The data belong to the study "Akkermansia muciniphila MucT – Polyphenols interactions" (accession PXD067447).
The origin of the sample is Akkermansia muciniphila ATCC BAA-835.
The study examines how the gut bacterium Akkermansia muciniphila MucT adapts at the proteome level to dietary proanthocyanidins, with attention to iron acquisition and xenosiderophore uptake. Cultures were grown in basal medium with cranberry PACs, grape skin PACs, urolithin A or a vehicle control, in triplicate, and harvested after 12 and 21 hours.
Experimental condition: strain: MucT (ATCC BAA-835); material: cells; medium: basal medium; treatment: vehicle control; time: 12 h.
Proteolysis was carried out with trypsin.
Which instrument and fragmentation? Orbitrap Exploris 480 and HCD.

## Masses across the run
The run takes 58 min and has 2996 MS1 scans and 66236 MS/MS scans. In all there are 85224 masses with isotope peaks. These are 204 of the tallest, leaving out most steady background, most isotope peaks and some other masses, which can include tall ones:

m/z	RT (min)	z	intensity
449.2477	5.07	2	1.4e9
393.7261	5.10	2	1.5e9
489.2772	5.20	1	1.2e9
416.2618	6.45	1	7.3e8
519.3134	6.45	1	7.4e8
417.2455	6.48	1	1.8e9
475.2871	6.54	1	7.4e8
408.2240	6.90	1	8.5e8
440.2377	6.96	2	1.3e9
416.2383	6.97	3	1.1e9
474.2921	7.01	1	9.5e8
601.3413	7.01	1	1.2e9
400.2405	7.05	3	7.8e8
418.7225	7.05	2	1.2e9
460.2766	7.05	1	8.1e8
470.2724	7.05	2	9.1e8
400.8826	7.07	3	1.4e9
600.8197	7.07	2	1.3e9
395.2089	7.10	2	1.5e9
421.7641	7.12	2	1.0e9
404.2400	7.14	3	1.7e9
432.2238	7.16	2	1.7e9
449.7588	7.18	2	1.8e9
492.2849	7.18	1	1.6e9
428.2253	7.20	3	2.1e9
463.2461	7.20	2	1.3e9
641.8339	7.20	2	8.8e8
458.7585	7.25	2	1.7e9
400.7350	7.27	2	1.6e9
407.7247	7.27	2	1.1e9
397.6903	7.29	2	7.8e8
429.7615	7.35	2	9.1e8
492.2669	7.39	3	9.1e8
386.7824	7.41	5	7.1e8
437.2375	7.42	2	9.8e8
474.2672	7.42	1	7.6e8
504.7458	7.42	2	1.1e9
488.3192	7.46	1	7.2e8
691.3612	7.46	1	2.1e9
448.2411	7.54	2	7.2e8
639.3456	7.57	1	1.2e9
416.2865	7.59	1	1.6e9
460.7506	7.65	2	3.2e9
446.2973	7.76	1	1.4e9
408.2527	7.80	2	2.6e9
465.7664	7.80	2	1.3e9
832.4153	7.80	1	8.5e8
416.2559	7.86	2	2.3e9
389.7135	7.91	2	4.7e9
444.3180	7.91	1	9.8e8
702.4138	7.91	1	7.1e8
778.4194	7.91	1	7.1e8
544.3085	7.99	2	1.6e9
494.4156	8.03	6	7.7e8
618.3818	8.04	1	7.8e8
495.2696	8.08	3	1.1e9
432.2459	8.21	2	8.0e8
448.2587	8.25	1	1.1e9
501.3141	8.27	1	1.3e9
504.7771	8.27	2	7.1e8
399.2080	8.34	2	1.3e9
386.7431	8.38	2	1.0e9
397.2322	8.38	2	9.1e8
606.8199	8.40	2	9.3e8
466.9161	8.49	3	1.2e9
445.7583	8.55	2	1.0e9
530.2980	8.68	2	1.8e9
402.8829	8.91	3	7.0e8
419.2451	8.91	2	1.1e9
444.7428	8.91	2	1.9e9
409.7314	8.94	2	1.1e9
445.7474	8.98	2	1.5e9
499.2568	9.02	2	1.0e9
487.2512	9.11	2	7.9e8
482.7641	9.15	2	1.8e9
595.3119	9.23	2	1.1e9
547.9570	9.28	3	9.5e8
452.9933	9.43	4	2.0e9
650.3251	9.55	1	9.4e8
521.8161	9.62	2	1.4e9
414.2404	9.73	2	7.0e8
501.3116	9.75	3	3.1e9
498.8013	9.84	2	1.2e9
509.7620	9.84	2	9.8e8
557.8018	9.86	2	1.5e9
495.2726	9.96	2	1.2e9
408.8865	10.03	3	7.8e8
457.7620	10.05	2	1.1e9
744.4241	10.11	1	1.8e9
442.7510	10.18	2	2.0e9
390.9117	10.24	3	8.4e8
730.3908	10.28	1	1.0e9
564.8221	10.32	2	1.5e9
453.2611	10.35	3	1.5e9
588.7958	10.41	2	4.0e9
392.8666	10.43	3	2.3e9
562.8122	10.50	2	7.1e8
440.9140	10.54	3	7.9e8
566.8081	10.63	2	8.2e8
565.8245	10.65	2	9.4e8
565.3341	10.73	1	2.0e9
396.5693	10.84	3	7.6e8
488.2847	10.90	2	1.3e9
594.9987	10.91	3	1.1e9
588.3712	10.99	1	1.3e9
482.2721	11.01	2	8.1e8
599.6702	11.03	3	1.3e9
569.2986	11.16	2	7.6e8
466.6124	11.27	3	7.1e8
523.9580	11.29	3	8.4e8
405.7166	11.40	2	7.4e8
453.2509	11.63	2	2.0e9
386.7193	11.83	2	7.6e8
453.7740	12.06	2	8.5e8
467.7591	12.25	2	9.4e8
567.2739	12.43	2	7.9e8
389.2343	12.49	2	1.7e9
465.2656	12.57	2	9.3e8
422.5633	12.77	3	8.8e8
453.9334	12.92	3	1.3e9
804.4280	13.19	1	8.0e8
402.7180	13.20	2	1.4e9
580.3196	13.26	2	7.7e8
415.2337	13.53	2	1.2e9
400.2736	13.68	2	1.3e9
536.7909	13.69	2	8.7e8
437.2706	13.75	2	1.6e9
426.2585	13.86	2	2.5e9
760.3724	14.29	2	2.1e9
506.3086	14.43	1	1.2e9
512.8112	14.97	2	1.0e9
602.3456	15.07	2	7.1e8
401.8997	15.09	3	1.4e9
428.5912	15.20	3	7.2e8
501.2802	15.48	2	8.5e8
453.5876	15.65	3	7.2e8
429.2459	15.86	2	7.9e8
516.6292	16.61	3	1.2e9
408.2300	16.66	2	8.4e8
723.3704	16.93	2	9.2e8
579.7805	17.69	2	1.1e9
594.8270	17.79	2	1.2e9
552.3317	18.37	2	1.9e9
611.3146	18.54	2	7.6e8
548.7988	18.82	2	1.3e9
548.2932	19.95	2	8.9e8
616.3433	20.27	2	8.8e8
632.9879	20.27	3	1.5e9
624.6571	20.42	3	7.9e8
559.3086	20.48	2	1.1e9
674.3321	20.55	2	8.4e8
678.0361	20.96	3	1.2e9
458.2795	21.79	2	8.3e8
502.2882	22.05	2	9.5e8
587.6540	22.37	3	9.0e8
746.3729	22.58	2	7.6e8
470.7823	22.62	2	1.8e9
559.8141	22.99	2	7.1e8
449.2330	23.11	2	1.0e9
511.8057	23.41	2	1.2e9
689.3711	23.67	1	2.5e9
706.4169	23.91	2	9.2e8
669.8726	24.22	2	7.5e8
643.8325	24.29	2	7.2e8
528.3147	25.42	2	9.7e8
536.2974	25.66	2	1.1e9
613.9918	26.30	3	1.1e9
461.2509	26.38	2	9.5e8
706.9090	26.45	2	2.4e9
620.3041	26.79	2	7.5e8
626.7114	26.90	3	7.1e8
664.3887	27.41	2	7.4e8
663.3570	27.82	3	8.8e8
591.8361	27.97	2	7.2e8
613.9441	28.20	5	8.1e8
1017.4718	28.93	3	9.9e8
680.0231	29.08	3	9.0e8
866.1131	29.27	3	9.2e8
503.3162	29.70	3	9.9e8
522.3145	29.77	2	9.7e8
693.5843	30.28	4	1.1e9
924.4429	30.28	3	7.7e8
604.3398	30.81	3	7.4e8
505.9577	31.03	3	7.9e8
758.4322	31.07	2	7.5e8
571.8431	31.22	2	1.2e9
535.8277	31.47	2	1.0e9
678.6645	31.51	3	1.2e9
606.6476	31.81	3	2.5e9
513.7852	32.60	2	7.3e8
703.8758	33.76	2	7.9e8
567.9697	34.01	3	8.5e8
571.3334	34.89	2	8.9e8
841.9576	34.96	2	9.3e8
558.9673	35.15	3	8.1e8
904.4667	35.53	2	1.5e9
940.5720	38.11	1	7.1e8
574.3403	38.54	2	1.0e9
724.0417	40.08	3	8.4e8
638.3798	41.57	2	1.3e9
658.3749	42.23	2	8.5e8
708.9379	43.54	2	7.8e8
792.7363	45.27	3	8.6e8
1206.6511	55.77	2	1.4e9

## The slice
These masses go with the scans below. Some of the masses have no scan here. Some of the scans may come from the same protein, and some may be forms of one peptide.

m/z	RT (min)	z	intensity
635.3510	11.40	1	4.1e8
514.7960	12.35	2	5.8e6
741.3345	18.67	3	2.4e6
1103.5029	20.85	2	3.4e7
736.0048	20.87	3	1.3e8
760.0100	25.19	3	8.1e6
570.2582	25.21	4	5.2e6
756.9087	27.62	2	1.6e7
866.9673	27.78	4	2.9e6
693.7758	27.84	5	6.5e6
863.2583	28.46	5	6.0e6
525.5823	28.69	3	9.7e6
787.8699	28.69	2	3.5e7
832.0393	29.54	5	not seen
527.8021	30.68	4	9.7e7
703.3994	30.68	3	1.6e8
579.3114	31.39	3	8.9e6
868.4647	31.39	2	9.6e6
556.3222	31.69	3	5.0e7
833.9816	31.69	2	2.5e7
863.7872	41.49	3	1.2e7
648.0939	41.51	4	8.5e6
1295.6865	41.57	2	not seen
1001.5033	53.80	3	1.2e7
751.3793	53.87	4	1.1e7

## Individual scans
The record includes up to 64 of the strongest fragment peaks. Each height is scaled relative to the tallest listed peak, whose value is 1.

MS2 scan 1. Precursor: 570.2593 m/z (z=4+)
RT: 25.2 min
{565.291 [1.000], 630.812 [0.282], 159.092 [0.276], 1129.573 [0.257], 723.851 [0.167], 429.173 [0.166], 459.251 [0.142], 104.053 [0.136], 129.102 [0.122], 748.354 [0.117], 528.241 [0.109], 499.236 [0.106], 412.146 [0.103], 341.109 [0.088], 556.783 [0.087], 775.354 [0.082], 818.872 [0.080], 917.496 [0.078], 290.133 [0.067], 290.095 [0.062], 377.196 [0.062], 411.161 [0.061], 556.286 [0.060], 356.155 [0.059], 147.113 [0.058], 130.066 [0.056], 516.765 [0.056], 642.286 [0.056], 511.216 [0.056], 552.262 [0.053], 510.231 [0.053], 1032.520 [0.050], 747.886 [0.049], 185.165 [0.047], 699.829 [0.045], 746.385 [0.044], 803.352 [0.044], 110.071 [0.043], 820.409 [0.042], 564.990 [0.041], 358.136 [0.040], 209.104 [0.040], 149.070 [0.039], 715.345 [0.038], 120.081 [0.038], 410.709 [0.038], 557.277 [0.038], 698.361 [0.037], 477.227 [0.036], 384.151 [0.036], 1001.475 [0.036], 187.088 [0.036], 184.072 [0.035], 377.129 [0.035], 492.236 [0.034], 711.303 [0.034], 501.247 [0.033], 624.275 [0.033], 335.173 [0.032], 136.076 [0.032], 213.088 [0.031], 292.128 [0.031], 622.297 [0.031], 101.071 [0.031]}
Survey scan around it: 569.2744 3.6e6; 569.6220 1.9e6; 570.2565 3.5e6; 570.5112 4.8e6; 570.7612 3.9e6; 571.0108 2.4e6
Shortlist:
1. QNDAVNSCWMPDSHRLNYK	0.99
Source protein: NADH-quinone oxidoreductase subunit L (CXT95_03730, A0A2N8IF37)
Labelled peaks:
mz,ion
101.071,a1
104.053,immonium M
110.071,immonium H
129.102,y1-H2O
136.076,immonium Y
147.113,y1
159.092,immonium W
213.088,int(PD)
290.095,int(CW)
341.109,b3-NH3
358.136,b3
377.129,int(SCW)
377.196,y9+++
411.161,b4-H2O
412.146,b4-NH3
429.173,b4
459.251,y7++
510.231,b5-H2O
511.216,b5-NH3
516.765,y8++
528.241,b5
556.286,y9-H2O++
556.783,y9-NH3++
565.291,y9++
622.297,y10-NH3++
624.275,b6-H2O
630.812,y10++
642.286,b6
711.303,b18+++
723.851,y11++
775.354,y12++
818.872,y13++
917.496,y7
1032.520,y8
1129.573,y9

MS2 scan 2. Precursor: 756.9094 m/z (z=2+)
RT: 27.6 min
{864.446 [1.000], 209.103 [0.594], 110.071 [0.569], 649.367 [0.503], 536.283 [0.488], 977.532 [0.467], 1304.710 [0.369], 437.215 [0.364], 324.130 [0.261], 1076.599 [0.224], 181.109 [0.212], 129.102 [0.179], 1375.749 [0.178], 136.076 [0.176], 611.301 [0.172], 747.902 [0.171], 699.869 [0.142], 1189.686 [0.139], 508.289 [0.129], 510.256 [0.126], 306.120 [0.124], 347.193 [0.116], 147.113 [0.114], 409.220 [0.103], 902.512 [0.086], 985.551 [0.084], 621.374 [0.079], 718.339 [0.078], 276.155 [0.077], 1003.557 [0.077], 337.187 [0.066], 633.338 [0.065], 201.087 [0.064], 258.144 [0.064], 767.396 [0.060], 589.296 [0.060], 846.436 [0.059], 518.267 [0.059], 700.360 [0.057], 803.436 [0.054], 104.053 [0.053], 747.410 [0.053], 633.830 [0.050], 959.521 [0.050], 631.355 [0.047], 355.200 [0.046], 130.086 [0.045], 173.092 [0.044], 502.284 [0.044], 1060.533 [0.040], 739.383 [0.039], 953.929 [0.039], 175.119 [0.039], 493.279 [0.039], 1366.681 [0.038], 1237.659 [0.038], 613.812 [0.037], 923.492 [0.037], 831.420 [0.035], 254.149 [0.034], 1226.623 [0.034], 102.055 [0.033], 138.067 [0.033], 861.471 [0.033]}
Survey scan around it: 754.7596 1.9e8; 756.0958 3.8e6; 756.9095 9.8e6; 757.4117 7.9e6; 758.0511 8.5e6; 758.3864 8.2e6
Shortlist:
1. HADLVLPGVTYAEK	0.99
Source protein: NADH-quinone oxidoreductase subunit L (CXT95_03730, A0A2N8IF37)
Labelled peaks:
mz,ion
102.055,immonium E
110.071,immonium H
129.102,y1-H2O
130.086,y1-NH3
136.076,immonium Y
147.113,y1
173.092,int(AE-CO)
181.109,a2
201.087,int(AE)
209.103,b2
254.149,int(PGV)
258.144,y2-H2O
276.155,y2
306.120,b3-H2O
324.130,b3
347.193,y3
355.200,int(PGVT)
409.220,a4
437.215,b4
493.279,b10-H2O++
502.284,b10++
508.289,a5
510.256,y4
518.267,b5-H2O
536.283,b5
589.296,int(PGVTYA)
611.301,y5
621.374,a6
631.355,b6-H2O
649.367,b6
747.902,precursor-H2O++
767.396,y7
803.436,b8
846.436,y8-H2O
864.446,y8
902.512,b9
959.521,y9-H2O
977.532,y9
985.551,b10-H2O
1003.557,b10
1076.599,y10
1189.686,y11
1237.659,b12
1304.710,y12
1375.749,y13

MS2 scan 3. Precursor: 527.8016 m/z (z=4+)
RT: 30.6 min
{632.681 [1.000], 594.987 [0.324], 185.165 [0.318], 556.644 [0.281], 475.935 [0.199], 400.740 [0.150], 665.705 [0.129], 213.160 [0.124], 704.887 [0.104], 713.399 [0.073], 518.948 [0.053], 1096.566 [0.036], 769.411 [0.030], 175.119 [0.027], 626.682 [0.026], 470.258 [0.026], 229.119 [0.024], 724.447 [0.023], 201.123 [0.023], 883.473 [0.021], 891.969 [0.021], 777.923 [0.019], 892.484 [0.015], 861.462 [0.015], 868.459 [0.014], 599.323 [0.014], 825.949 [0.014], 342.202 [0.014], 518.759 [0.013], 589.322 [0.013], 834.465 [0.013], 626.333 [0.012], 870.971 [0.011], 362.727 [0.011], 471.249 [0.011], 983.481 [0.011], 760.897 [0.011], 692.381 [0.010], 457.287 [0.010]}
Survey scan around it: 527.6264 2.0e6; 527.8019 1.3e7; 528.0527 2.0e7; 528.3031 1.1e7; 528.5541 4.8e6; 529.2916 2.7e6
Shortlist:
1. LVLDIEPGSRLDAIREGVR	0.90
Source protein: NADH-quinone oxidoreductase subunit L (CXT95_03730, A0A2N8IF37)
Labelled peaks:
mz,ion
175.119,y1
185.165,a2
201.123,int(LD-CO)
213.160,b2
229.119,int(LD)
342.202,int(LDI)
400.740,y7++
475.935,y13+++
518.948,y14+++
556.644,y15+++
594.987,y16+++
599.323,y5-NH3
632.681,y17+++
665.705,y18+++
704.887,y13-NH3++
713.399,y13++
769.411,y14-NH3++
777.923,y14++
825.949,y15-NH3++
834.465,y15++
891.969,y16++

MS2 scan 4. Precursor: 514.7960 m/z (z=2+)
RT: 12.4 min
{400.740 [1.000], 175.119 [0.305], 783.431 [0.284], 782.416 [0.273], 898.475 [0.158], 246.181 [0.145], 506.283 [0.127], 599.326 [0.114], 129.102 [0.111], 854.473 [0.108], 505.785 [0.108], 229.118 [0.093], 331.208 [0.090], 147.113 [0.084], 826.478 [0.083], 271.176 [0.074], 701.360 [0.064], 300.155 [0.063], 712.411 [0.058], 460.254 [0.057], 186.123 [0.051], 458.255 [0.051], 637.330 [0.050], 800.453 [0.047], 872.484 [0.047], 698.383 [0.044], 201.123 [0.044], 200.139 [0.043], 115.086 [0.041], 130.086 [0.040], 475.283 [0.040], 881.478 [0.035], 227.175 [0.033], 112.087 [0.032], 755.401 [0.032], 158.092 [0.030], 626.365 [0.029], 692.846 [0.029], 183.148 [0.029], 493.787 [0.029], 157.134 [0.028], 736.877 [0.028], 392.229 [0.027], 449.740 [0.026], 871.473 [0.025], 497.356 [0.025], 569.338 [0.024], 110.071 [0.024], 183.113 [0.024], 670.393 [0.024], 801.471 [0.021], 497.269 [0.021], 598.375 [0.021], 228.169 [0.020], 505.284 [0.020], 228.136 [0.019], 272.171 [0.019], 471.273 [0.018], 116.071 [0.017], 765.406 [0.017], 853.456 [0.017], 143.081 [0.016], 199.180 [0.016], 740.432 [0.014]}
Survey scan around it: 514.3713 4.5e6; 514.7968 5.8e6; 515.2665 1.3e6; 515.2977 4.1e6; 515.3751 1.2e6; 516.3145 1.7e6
Shortlist:
1. LDAIREGVR	0.99
Source protein: NADH-quinone oxidoreductase subunit L (CXT95_03730, A0A2N8IF37)
Labelled peaks:
mz,ion
112.087,immonium R-NH3
158.092,y1-NH3
175.119,y1
201.123,a2
229.118,b2
300.155,b3
331.208,y3
392.229,y7-NH3++
400.740,y7++
449.740,y8-NH3++
458.255,y8++
460.254,y4
505.785,precursor-H2O++
506.283,precursor-NH3++
569.338,b5
599.326,y5-NH3
670.393,a6
698.383,b6
712.411,y6-NH3
755.401,b7
826.478,a8
854.473,b8
898.475,y8-NH3

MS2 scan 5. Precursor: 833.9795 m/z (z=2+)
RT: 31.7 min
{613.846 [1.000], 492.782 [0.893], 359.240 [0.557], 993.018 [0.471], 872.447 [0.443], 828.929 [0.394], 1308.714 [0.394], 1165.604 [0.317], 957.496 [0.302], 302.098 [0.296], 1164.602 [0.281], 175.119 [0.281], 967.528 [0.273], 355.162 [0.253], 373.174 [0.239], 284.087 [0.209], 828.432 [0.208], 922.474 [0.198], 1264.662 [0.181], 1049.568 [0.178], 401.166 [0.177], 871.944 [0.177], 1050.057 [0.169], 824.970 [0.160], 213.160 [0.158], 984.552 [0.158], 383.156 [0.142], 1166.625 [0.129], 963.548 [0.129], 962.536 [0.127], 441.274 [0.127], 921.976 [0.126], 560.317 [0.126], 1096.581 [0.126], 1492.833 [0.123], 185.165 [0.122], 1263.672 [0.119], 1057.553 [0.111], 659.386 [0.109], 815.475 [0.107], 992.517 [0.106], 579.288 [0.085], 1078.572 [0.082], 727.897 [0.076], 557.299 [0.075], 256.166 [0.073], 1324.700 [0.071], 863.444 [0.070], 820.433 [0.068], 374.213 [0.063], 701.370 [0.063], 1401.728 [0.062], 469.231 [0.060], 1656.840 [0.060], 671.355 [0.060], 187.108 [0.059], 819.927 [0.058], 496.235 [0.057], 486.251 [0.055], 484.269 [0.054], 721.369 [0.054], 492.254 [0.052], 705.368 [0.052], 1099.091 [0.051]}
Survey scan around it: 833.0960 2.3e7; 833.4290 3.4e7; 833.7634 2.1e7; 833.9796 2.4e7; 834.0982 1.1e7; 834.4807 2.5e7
Compared with scan 3, the neutral mass is about 441.23 Da lighter. Recurring here: scan 3's b2 and y1. Shifted by that mass, divided by the ion's charge: that scan's y13++ to 492.782 (y9++ here), y14++ to 557.299 (y10++ here), y15++ to 613.846 (y11++ here), y16++ to 671.355 (y12++ here).
Shortlist:
1. LVLDIEPGSRLDAIR	0.99
Source protein: NADH-quinone oxidoreductase subunit L (CXT95_03730, A0A2N8IF37)
Labelled peaks:
mz,ion
175.119,y1
185.165,a2
213.160,b2
359.240,y3
441.274,b4
484.269,y9-NH3++
492.782,y9++
557.299,y10++
613.846,y11++
671.355,y12++
727.897,y13++
824.970,precursor-H2O++
967.528,y9-NH3
984.552,y9
1096.581,y10-NH3
1308.714,b12
1492.833,b14
Probably mixed in: EGDVIAAVSPTGHVSDFGVVSVAQR (3+, m/z 833.10): b3 302.098, y3 374.213, b4 401.166, y5 560.317, y6 659.386, y8 815.475, y9 962.536, y11 1164.602, y12 1263.672

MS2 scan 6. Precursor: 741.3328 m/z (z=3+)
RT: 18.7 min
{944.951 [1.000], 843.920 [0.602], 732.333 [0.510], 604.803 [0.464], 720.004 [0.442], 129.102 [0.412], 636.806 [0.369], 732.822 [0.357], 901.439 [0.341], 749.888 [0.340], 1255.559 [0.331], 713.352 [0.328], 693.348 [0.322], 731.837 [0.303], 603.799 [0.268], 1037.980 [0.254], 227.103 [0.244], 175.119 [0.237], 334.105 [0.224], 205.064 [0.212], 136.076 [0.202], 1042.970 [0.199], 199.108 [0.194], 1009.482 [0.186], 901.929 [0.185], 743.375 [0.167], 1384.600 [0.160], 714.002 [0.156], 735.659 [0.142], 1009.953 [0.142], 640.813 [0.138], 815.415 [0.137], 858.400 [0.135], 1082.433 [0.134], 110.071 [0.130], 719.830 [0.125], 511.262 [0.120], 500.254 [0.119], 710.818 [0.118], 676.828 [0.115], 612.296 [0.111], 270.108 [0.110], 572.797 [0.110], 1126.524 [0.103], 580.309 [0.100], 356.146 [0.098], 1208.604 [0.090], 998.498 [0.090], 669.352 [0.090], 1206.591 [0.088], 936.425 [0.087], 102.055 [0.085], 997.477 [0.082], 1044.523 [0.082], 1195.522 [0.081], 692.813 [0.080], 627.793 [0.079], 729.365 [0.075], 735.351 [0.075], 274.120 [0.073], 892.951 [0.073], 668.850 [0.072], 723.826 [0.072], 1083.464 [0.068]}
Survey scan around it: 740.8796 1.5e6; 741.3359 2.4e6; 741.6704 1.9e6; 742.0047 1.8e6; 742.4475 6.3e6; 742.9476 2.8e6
Shortlist:
1. M(+15.99)GESDGMLISADRNPNTNGAR	0.90
Source protein: NADH-quinone oxidoreductase subunit L (CXT95_03730, A0A2N8IF37)
Labelled peaks:
mz,ion
102.055,immonium E
175.119,y1
205.064,b2
270.108,b3-CH4SO
334.105,b3
500.254,y9++
627.793,y12-H2O++
636.806,y12++
693.348,y13++
720.004,precursor-CH4SO+++
729.365,y7
735.659,precursor-NH3+++
749.888,y14++
815.415,y15++
843.920,y16++
901.439,y17++
944.951,y18++
1009.482,y19++
1037.980,y20++

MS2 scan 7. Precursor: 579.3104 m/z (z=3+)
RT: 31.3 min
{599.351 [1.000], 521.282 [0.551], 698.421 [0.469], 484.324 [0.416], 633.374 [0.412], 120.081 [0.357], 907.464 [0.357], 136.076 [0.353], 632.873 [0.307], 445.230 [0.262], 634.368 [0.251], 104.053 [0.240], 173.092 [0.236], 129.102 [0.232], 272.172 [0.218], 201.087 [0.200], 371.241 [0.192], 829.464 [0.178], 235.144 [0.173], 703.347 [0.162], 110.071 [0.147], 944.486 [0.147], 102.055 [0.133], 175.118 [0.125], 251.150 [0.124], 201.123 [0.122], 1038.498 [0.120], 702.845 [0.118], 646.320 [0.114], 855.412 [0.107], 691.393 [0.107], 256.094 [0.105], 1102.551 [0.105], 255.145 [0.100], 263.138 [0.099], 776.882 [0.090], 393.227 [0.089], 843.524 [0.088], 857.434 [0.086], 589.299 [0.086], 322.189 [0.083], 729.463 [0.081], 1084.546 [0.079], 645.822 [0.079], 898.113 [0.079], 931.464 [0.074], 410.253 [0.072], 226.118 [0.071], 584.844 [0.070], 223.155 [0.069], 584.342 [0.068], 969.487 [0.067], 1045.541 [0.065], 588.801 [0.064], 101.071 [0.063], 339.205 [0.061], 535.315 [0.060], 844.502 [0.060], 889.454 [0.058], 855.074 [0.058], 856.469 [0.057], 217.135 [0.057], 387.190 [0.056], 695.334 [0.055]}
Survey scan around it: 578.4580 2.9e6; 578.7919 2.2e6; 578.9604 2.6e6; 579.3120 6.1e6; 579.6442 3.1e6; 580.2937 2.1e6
Shortlist:
1. HLAAQIGTDMVDIVPR	0.99
Source protein: NADH-quinone oxidoreductase subunit L (CXT95_03730, A0A2N8IF37)
Labelled peaks:
mz,ion
101.071,immonium Q
104.053,immonium M
110.071,immonium H
175.118,y1
223.155,a2
251.150,b2
255.145,y2-NH3
272.172,y2
322.189,b3
371.241,y3
387.190,int(IGTD)
393.227,b4
445.230,b9-H2O++
484.324,y4
521.282,b5
599.351,y5
634.368,b6
691.393,b7
698.421,y6
829.464,y7
889.454,b9-H2O
907.464,b9
944.486,y8
1038.498,b10
1045.541,y9
1084.546,y10-H2O
1102.551,y10

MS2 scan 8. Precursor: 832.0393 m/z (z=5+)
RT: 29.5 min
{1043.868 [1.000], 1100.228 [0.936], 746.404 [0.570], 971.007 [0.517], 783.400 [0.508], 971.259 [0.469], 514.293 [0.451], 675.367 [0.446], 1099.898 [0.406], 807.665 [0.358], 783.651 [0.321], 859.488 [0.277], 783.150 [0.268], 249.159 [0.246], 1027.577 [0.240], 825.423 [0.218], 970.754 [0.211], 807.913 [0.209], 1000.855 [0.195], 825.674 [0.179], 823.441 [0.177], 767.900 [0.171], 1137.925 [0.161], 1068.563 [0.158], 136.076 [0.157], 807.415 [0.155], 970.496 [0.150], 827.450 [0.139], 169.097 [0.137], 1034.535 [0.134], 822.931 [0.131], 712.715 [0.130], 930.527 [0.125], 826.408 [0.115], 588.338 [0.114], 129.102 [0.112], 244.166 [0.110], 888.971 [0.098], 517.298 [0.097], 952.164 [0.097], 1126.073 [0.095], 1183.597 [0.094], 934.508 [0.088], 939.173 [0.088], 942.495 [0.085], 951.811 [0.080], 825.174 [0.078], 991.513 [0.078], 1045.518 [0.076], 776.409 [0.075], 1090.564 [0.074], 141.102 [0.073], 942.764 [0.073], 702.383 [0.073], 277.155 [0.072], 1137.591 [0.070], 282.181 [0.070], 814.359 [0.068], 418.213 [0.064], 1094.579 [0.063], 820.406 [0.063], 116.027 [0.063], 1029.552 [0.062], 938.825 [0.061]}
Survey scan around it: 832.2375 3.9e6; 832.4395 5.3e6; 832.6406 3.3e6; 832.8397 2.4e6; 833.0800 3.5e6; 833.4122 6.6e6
Shortlist:
1. YINAETRIPQPVIRTDAEAPHRPSTWEPALASAAEAVK	0.90
Source protein: NADH-quinone oxidoreductase subunit L (CXT95_03730, A0A2N8IF37)
Labelled peaks:
mz,ion
129.102,y1-H2O
136.076,immonium Y
249.159,a2
277.155,b2
282.181,int(PAL)
514.293,y11++
517.298,y5
588.338,y6
675.367,y7
746.404,y8
859.488,y9
930.527,y10
934.508,b16++
938.825,b25+++
1000.855,b26+++
1027.577,y11
1034.535,b18++
1043.868,b27+++
1099.898,b29+++
1100.228,b29+++ 13C
1137.591,b30+++
1137.925,b30+++ 13C

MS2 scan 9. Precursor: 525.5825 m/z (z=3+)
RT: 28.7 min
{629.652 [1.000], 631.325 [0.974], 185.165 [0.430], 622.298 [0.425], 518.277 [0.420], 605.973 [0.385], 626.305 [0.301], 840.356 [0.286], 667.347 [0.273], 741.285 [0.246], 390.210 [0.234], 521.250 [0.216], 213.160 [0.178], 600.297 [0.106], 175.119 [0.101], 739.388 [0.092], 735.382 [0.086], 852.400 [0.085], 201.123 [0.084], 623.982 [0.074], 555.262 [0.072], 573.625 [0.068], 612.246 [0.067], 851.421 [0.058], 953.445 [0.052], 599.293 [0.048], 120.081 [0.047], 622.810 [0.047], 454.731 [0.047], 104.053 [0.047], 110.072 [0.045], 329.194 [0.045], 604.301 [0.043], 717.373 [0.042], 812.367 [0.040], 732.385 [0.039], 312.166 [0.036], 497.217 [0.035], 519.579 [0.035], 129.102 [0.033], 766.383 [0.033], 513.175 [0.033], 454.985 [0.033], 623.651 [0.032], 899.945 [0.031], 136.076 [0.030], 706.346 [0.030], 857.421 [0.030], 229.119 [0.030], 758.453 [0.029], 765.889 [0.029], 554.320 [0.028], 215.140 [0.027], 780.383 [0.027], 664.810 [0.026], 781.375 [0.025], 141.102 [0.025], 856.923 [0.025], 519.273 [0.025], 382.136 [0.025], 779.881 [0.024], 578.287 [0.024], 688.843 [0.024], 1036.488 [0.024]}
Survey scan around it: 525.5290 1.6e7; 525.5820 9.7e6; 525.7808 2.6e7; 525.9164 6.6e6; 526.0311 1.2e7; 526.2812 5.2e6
Shortlist:
1. DIMHDEVLTMSQR	0.99
Source protein: NADH-quinone oxidoreductase subunit L (CXT95_03730, A0A2N8IF37)
Labelled peaks:
mz,ion
104.053,immonium M
110.072,immonium H
175.119,y1
201.123,a2
229.119,b2
382.136,int(HDE)
390.210,y3
497.217,b4
513.175,int(MHDE)
519.579,precursor-H2O+++
521.250,y4
599.293,y10-H2O++
612.246,b5
622.298,y5
664.810,y11-H2O++
717.373,y6-H2O
735.382,y6
741.285,b6
812.367,a7
840.356,b7
953.445,b8

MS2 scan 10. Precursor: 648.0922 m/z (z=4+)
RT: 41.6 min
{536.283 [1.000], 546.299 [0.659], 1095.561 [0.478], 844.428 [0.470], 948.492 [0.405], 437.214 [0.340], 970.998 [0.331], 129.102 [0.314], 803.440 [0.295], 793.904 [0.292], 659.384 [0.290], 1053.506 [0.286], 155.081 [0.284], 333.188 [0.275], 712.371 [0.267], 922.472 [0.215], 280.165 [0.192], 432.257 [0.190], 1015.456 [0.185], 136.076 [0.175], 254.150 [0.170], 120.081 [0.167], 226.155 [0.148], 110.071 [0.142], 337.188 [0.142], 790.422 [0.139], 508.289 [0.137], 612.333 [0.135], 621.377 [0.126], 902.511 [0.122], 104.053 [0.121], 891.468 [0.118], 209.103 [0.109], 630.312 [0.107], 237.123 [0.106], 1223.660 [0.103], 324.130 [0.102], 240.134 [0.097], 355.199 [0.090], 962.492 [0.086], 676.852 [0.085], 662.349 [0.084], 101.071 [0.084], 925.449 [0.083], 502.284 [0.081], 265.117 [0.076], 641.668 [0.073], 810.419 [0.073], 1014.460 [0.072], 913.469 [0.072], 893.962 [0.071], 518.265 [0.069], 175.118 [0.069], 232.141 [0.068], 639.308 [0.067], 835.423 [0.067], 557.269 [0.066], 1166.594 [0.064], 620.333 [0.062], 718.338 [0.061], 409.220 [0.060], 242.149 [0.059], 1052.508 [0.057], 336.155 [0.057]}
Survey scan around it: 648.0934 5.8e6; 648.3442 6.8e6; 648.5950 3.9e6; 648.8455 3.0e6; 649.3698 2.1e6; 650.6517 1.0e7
Against scan 2, this peptide measures about 1076.54 Da heavier. Recurring here: scan 2's b2, b3, b4, b5, b8, b9 and b10++. Moved by the same mass: that scan's y1 to 1223.660 (y11 here).
Shortlist:
1. HADLVLPGVTYAEKFGTMINVTGR	0.99
Source protein: NADH-quinone oxidoreductase subunit L (CXT95_03730, A0A2N8IF37)
Labelled peaks:
mz,ion
104.053,immonium M
110.071,immonium H
120.081,immonium F
136.076,immonium Y
155.081,int(PG)
175.118,y1
209.103,b2
232.141,y2
237.123,int(TY-CO)
254.150,int(PGV)
265.117,int(TY)
324.130,b3
333.188,y3
336.155,int(TYA)
355.199,int(PGVT)
409.220,a4
432.257,y4
437.214,b4
502.284,b10++
508.289,a5
536.283,b5
546.299,y5
612.333,y11++
659.384,y6
676.852,y12++
712.371,y13++
790.422,y7
793.904,y14++
803.440,b8
835.423,y15-H2O++
844.428,y15++
891.468,y8
893.962,y16++
902.511,b9
913.469,y17-H2O++
922.472,y17++
948.492,y9
962.492,y18-NH3++
970.998,y18++
1095.561,y10
1223.660,y11

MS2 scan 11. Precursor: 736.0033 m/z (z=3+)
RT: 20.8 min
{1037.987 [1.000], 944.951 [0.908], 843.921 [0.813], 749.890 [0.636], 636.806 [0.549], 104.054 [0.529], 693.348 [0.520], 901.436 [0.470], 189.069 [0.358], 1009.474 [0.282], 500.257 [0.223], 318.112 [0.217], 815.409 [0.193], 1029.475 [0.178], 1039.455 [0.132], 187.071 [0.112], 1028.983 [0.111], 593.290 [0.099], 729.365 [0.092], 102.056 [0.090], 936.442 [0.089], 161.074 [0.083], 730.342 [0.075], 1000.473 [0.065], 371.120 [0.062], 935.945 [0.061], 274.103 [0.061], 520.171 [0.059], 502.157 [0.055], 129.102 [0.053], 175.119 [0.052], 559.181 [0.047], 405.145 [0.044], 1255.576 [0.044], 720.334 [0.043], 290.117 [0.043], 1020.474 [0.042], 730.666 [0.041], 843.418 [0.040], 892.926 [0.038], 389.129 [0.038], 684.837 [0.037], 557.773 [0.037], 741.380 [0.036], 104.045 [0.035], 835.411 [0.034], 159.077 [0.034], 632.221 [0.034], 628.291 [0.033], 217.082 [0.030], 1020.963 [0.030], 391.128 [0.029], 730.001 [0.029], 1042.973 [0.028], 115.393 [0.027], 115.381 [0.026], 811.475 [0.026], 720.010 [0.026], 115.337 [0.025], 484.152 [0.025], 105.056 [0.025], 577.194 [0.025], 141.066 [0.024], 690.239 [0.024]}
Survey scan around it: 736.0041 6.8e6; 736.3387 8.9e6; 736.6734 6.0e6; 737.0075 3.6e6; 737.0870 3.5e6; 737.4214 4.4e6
Relative to scan 6, this peptide measures about 15.99 Da lighter. Shared peaks include scan 6's y13++, y14++, y15++, y16++, y17++, y18++, y19++ and y20++. Moved by the same mass: that scan's b3 to 318.112.
Shortlist:
1. MGESDGMLISADRNPNTNGAR	0.99
Source protein: NADH-quinone oxidoreductase subunit L (CXT95_03730, A0A2N8IF37)
Labelled peaks:
mz,ion
102.056,immonium E
104.054,immonium M
141.066,int(SA-H2O)
159.077,int(SA)
161.074,a2
175.119,y1
187.071,int(GE)
189.069,b2
217.082,int(ES)
274.103,int(GES)
290.117,a3
318.112,b3
389.129,int(GESD)
391.128,int(SDGM)
405.145,b4
500.257,y9++
502.157,b5-H2O
520.171,b5
557.773,y10++
559.181,b6-H2O
577.194,b6
593.290,y11++
628.291,y12-NH3++
636.806,y12++
684.837,y13-NH3++
693.348,y13++
729.365,y7
730.001,precursor-H2O+++
741.380,y14-NH3++
749.890,y14++
815.409,y15++
835.411,y16-NH3++
843.921,y16++
892.926,y17-NH3++
901.436,y17++
935.945,y18-H2O++
936.442,y18-NH3++
944.951,y18++
1000.473,y19-H2O++
1009.474,y19++
1028.983,y20-H2O++
1029.475,y20-NH3++
1037.987,y20++
1255.576,y12-NH3

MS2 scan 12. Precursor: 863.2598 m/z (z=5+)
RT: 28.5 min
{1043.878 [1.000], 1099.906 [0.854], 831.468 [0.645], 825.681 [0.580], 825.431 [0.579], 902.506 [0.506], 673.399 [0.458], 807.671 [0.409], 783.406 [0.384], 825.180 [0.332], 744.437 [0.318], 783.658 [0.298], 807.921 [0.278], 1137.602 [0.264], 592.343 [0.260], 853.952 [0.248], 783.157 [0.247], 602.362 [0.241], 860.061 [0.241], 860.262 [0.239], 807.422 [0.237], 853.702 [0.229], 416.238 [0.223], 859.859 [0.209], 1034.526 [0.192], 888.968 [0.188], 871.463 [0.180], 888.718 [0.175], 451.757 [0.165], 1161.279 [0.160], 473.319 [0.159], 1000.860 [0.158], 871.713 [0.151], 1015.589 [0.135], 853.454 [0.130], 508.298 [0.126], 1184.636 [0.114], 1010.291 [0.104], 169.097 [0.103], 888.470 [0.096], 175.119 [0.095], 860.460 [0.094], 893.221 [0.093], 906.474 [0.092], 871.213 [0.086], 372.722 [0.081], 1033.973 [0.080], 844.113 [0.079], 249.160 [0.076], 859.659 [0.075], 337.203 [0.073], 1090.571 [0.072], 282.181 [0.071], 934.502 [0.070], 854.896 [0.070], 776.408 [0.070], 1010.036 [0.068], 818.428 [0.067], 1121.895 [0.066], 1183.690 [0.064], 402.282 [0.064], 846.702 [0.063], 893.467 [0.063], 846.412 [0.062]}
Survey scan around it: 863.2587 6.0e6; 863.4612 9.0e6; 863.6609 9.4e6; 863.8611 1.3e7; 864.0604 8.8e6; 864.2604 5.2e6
Relative to scan 8, this peptide measures about 156.10 Da heavier. The peaks in common include scan 8's b16++, b26+++, b29+++ and b30+++. Shifted by that mass: that scan's y5 to 673.399 (y6 here), y6 to 744.437 (y7 here), y7 to 831.468 (y8 here), y8 to 902.506 (y9 here), y9 to 1015.589 (y10 here).
Shortlist:
1. YINAETRIPQPVIRTDAEAPHRPSTWEPALASAAEAVKR	0.90
Source protein: NADH-quinone oxidoreductase subunit L (CXT95_03730, A0A2N8IF37)
Labelled peaks:
mz,ion
169.097,int(AP)
175.119,y1
249.160,a2
282.181,int(PAL)
337.203,y6++
372.722,y7++
402.282,y3
416.238,y8++
451.757,y9++
473.319,y4
508.298,y10++
592.343,y12++
602.362,y5
673.399,y6
744.437,y7
831.468,y8
859.659,precursor-H2O^5
859.859,precursor-NH3^5
860.061,precursor-NH3^5 13C
860.262,precursor-NH3^5 13C2
860.460,precursor-NH3^5 13C3
902.506,y9
934.502,b16++
1000.860,b26+++
1015.589,y10
1099.906,b29+++
1137.602,b30+++
1161.279,b31+++
1183.690,y12

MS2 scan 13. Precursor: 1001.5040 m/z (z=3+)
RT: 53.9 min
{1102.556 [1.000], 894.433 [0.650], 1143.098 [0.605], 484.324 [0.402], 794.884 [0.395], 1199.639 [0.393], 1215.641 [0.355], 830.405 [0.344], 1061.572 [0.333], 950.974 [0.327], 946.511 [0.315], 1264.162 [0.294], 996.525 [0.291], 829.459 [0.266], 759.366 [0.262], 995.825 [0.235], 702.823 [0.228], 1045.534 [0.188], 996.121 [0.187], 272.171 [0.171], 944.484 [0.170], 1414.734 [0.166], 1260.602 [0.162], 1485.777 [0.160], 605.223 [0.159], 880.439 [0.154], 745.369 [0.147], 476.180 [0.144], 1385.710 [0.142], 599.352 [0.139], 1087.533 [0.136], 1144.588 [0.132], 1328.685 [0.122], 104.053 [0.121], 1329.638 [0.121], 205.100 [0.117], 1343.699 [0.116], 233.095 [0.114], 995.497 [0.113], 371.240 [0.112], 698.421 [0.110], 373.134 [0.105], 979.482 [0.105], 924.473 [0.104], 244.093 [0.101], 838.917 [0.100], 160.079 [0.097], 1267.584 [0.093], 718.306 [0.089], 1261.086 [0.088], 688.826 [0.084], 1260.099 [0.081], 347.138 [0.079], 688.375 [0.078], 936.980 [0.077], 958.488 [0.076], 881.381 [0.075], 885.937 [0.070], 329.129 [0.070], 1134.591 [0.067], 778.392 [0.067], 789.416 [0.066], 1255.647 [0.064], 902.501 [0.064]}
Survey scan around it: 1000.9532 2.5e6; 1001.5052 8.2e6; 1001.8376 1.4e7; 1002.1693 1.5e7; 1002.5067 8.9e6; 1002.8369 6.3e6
Compared with scan 7, this peptide measures about 1266.58 Da heavier. Recurring here: scan 7's y3, y4, y5, y6, y7, y8, y9 and y10.
Shortlist:
1. MTNEELYMVRHLAAQIGTDMVDIVPR	0.99
Source protein: NADH-quinone oxidoreductase subunit L (CXT95_03730, A0A2N8IF37)
Labelled peaks:
mz,ion
104.053,immonium M
205.100,a2
233.095,b2
244.093,int(NE)
272.171,y2
329.129,b3-H2O
347.138,b3
371.240,y3
373.134,int(NEE)
476.180,b4
484.324,y4
599.352,y5
605.223,b5
698.421,y6
702.823,b11++
718.306,b6
759.366,b12++
794.884,b13++
829.459,y7
830.405,b14++
894.433,b15++
944.484,y8
946.511,y17++
950.974,b16++
979.482,b17++
995.497,precursor-H2O+++
995.825,precursor-NH3+++
1045.534,y9
1061.572,y19++
1102.556,y10
1134.591,y20-NH3++
1143.098,y20++
1199.639,y21++
1215.641,y11
1255.647,y22-NH3++
1260.099,b22++
1260.602,b22++ 13C
1264.162,y22++
1267.584,b10
1328.685,y23++
1343.699,y12
1385.710,y24++
1414.734,y13
1485.777,y14

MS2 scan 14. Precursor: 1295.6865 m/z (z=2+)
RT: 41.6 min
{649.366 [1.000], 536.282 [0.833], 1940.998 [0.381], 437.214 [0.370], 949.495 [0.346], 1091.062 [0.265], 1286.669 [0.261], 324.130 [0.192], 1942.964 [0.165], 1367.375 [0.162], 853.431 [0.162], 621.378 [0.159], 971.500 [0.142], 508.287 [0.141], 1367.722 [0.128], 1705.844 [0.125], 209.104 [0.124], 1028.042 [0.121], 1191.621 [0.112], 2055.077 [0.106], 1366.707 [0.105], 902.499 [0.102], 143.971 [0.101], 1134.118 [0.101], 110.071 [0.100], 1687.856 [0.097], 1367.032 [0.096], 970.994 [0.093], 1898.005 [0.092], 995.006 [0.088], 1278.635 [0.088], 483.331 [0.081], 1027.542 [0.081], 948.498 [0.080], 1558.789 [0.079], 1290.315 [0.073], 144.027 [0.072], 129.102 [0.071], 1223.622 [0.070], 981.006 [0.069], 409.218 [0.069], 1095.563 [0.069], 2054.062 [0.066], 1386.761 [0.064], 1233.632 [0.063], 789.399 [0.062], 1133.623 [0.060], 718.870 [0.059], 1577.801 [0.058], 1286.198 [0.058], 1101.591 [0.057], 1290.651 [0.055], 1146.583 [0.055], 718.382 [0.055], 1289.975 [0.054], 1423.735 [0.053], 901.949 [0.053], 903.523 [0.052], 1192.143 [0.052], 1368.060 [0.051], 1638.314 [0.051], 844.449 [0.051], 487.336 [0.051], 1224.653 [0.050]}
Shortlist:
1. HADLVLPGVTYAEKFGTMINVTGR as its M+1 isotope	0.90
Source protein: NADH-quinone oxidoreductase subunit L (CXT95_03730, A0A2N8IF37)
Labelled peaks:
mz,ion
110.071,immonium H
209.104,b2
324.130,b3
409.218,a4
437.214,b4
508.287,a5
536.282,b5
649.366,b6
902.499,b9
948.498,y9
949.495,y9 13C
970.994,y18++
971.500,y18++ 13C
1027.542,y19++
1028.042,y19++ 13C
1095.563,y10
1133.623,y21++
1134.118,y21++ 13C
1286.669,precursor-NH3++
1366.707,b13
1367.722,b13 13C
1423.735,y13
1687.856,y15
1940.998,y18
2054.062,y19
2055.077,y19 13C

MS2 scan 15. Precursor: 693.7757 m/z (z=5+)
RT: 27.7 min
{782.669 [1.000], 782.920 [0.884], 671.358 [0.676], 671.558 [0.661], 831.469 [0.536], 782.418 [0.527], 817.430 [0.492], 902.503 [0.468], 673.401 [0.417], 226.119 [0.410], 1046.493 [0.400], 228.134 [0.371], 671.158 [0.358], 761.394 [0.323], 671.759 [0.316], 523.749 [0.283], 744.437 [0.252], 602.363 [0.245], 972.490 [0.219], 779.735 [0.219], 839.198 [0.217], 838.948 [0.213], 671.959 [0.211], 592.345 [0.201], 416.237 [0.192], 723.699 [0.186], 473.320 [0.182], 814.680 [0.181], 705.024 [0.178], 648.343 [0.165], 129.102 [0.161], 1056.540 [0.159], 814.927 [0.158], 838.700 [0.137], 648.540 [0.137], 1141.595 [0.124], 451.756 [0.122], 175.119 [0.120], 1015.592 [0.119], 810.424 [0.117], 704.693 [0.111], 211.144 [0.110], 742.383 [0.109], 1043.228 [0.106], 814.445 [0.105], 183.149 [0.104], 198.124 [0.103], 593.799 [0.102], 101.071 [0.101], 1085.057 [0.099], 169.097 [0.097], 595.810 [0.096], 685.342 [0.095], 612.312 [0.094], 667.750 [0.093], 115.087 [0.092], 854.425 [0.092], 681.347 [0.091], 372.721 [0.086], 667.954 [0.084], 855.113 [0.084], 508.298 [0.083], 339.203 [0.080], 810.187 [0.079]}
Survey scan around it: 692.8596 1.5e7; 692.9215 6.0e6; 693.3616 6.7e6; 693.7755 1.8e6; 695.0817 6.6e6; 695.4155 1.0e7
Compared with scan 12, the neutral mass is about 847.42 Da lighter. Recurring here: that scan's y7++, y8, y8++, y9, y9++, y10, y10++ and y12++. Moved by the same mass, divided by the ion's charge: scan 12's b29+++ to 817.430 (b22+++ here), b30+++ to 855.113 (b23+++ here).
Shortlist:
1. IPQPVIRTDAEAPHRPSTWEPALASAAEAVKR	0.90
Source protein: NADH-quinone oxidoreductase subunit L (CXT95_03730, A0A2N8IF37)
Labelled peaks:
mz,ion
101.071,immonium Q
175.119,y1
183.149,a2
211.144,b2
339.203,b3
372.721,y7++
416.237,y8++
451.756,y9++
473.320,y4
508.298,y10++
592.345,y12++
602.363,y5
671.158,y31^5
671.358,y31^5 13C
671.558,y31^5 13C2
671.759,y31^5 13C3
673.401,y6
744.437,y7
761.394,b20+++
814.445,y8-NH3
817.430,b22+++
831.469,y8
855.113,b23+++
902.503,y9
1015.592,y10
1141.595,b20++

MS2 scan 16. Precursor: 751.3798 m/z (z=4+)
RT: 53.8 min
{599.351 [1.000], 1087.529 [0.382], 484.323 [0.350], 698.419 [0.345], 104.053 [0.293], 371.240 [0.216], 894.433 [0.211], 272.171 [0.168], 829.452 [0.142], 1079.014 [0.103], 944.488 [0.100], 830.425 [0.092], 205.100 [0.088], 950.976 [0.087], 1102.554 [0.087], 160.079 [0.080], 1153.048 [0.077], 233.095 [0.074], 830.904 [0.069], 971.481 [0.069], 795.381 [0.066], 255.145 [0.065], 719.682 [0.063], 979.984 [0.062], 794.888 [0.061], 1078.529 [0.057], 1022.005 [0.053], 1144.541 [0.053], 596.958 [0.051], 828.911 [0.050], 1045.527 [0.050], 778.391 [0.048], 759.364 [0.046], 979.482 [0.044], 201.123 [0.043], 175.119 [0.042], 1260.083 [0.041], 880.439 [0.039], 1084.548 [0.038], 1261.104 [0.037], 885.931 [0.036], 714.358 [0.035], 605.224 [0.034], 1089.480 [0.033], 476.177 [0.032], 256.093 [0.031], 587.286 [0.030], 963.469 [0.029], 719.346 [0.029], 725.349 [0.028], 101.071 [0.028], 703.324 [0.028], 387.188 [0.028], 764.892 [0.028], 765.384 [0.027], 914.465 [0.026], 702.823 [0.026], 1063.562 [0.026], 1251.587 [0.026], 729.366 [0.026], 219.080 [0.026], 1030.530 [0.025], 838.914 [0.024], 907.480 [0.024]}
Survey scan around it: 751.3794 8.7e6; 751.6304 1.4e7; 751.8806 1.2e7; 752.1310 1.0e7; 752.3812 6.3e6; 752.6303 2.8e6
Same neutral mass as scan 13, at another charge and at about the same time. Shared peaks include scan 13's y3, y4, y5, y6, y7, y8, y9 and y10.
Shortlist:
1. MTNEELYMVRHLAAQIGTDMVDIVPR	0.99
Source protein: NADH-quinone oxidoreductase subunit L (CXT95_03730, A0A2N8IF37)
Labelled peaks:
mz,ion
101.071,immonium Q
104.053,immonium M
175.119,y1
205.100,a2
233.095,b2
255.145,y2-NH3
272.171,y2
371.240,y3
387.188,int(IGTD)
476.177,b4
484.323,y4
599.351,y5
605.224,b5
698.419,y6
702.823,b11++
703.324,b11++ 13C
725.349,b19+++
759.364,b12++
794.888,b13++
829.452,y7
894.433,b15++
944.488,y8
950.976,b16++
979.482,b17++
979.984,b17++ 13C
1045.527,y9
1078.529,b19-H2O++
1079.014,b19-NH3++
1084.548,y10-H2O
1087.529,b19++
1102.554,y10
1144.541,b20-NH3++
1153.048,b20++
1251.587,b22-NH3++
1260.083,b22++

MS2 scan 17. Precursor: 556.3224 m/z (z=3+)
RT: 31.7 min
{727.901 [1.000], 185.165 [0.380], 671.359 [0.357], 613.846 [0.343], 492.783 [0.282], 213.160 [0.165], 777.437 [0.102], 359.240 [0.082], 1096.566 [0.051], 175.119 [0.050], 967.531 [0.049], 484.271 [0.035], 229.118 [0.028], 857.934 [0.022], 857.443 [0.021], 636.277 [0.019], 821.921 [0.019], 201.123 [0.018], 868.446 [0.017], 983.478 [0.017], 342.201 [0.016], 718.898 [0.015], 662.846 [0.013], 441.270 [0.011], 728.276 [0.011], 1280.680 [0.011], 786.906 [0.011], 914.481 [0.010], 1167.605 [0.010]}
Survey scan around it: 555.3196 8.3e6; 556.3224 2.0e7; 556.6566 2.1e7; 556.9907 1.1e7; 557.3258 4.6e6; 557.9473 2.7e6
Same neutral mass as scan 5, at another charge and at about the same time. The peaks in common include scan 5's b2, b4, y1, y3, y9++, y11++, y12++ and y13++.
Shortlist:
1. LVLDIEPGSRLDAIR	0.99
Source protein: NADH-quinone oxidoreductase subunit L (CXT95_03730, A0A2N8IF37)
Labelled peaks:
mz,ion
175.119,y1
185.165,a2
201.123,int(LD-CO)
213.160,b2
229.118,int(LD)
342.201,int(LDI)
359.240,y3
441.270,b4
484.271,y9-NH3++
492.783,y9++
613.846,y11++
662.846,y12-NH3++
671.359,y12++
718.898,y13-H2O++
727.901,y13++
777.437,y14++
967.531,y9-NH3
1096.566,y10-NH3

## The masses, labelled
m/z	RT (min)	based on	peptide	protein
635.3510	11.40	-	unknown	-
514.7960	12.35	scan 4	LDAIREGVR	NADH-quinone oxidoreductase subunit L (A0A2N8IF37)
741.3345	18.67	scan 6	M(+15.99)GESDGMLISADRNPNTNGAR	NADH-quinone oxidoreductase subunit L (A0A2N8IF37)
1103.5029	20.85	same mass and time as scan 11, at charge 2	MGESDGMLISADRNPNTNGAR	NADH-quinone oxidoreductase subunit L (A0A2N8IF37)
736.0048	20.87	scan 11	MGESDGMLISADRNPNTNGAR	NADH-quinone oxidoreductase subunit L (A0A2N8IF37)
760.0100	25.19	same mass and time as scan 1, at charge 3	QNDAVNSCWMPDSHRLNYK	NADH-quinone oxidoreductase subunit L (A0A2N8IF37)
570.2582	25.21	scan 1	QNDAVNSCWMPDSHRLNYK	NADH-quinone oxidoreductase subunit L (A0A2N8IF37)
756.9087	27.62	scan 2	HADLVLPGVTYAEK	NADH-quinone oxidoreductase subunit L (A0A2N8IF37)
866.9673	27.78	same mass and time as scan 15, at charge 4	IPQPVIRTDAEAPHRPSTWEPALASAAEAVKR	NADH-quinone oxidoreductase subunit L (A0A2N8IF37)
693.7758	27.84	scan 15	IPQPVIRTDAEAPHRPSTWEPALASAAEAVKR	NADH-quinone oxidoreductase subunit L (A0A2N8IF37)
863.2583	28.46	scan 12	YINAETRIPQPVIRTDAEAPHRPSTWEPALASAAEAVKR	NADH-quinone oxidoreductase subunit L (A0A2N8IF37)
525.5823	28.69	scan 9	DIMHDEVLTMSQR	NADH-quinone oxidoreductase subunit L (A0A2N8IF37)
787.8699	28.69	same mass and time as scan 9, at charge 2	DIMHDEVLTMSQR	NADH-quinone oxidoreductase subunit L (A0A2N8IF37)
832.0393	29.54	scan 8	YINAETRIPQPVIRTDAEAPHRPSTWEPALASAAEAVK	NADH-quinone oxidoreductase subunit L (A0A2N8IF37)
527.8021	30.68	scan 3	LVLDIEPGSRLDAIREGVR	NADH-quinone oxidoreductase subunit L (A0A2N8IF37)
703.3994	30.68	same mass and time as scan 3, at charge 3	LVLDIEPGSRLDAIREGVR	NADH-quinone oxidoreductase subunit L (A0A2N8IF37)
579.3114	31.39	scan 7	HLAAQIGTDMVDIVPR	NADH-quinone oxidoreductase subunit L (A0A2N8IF37)
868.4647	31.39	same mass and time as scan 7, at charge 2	HLAAQIGTDMVDIVPR	NADH-quinone oxidoreductase subunit L (A0A2N8IF37)
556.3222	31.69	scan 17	LVLDIEPGSRLDAIR	NADH-quinone oxidoreductase subunit L (A0A2N8IF37)
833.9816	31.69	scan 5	LVLDIEPGSRLDAIR	NADH-quinone oxidoreductase subunit L (A0A2N8IF37)
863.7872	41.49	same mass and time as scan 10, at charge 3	HADLVLPGVTYAEKFGTMINVTGR	NADH-quinone oxidoreductase subunit L (A0A2N8IF37)
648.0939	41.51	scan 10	HADLVLPGVTYAEKFGTMINVTGR	NADH-quinone oxidoreductase subunit L (A0A2N8IF37)
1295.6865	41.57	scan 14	HADLVLPGVTYAEKFGTMINVTGR as its M+1 isotope	NADH-quinone oxidoreductase subunit L (A0A2N8IF37)
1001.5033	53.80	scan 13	MTNEELYMVRHLAAQIGTDMVDIVPR	NADH-quinone oxidoreductase subunit L (A0A2N8IF37)
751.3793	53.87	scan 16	MTNEELYMVRHLAAQIGTDMVDIVPR	NADH-quinone oxidoreductase subunit L (A0A2N8IF37)

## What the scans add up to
- Scans 1, 2, 3, 4, 5, 6, 7, 8, 9, 10, 11, 12, 13, 14, 15, 16 and 17: 13 peptides of NADH-quinone oxidoreductase subunit L (CXT95_03730, A0A2N8IF37). These scans cover residues 198-210, 287-344, 358-423 and 468-491 of its 578 residues.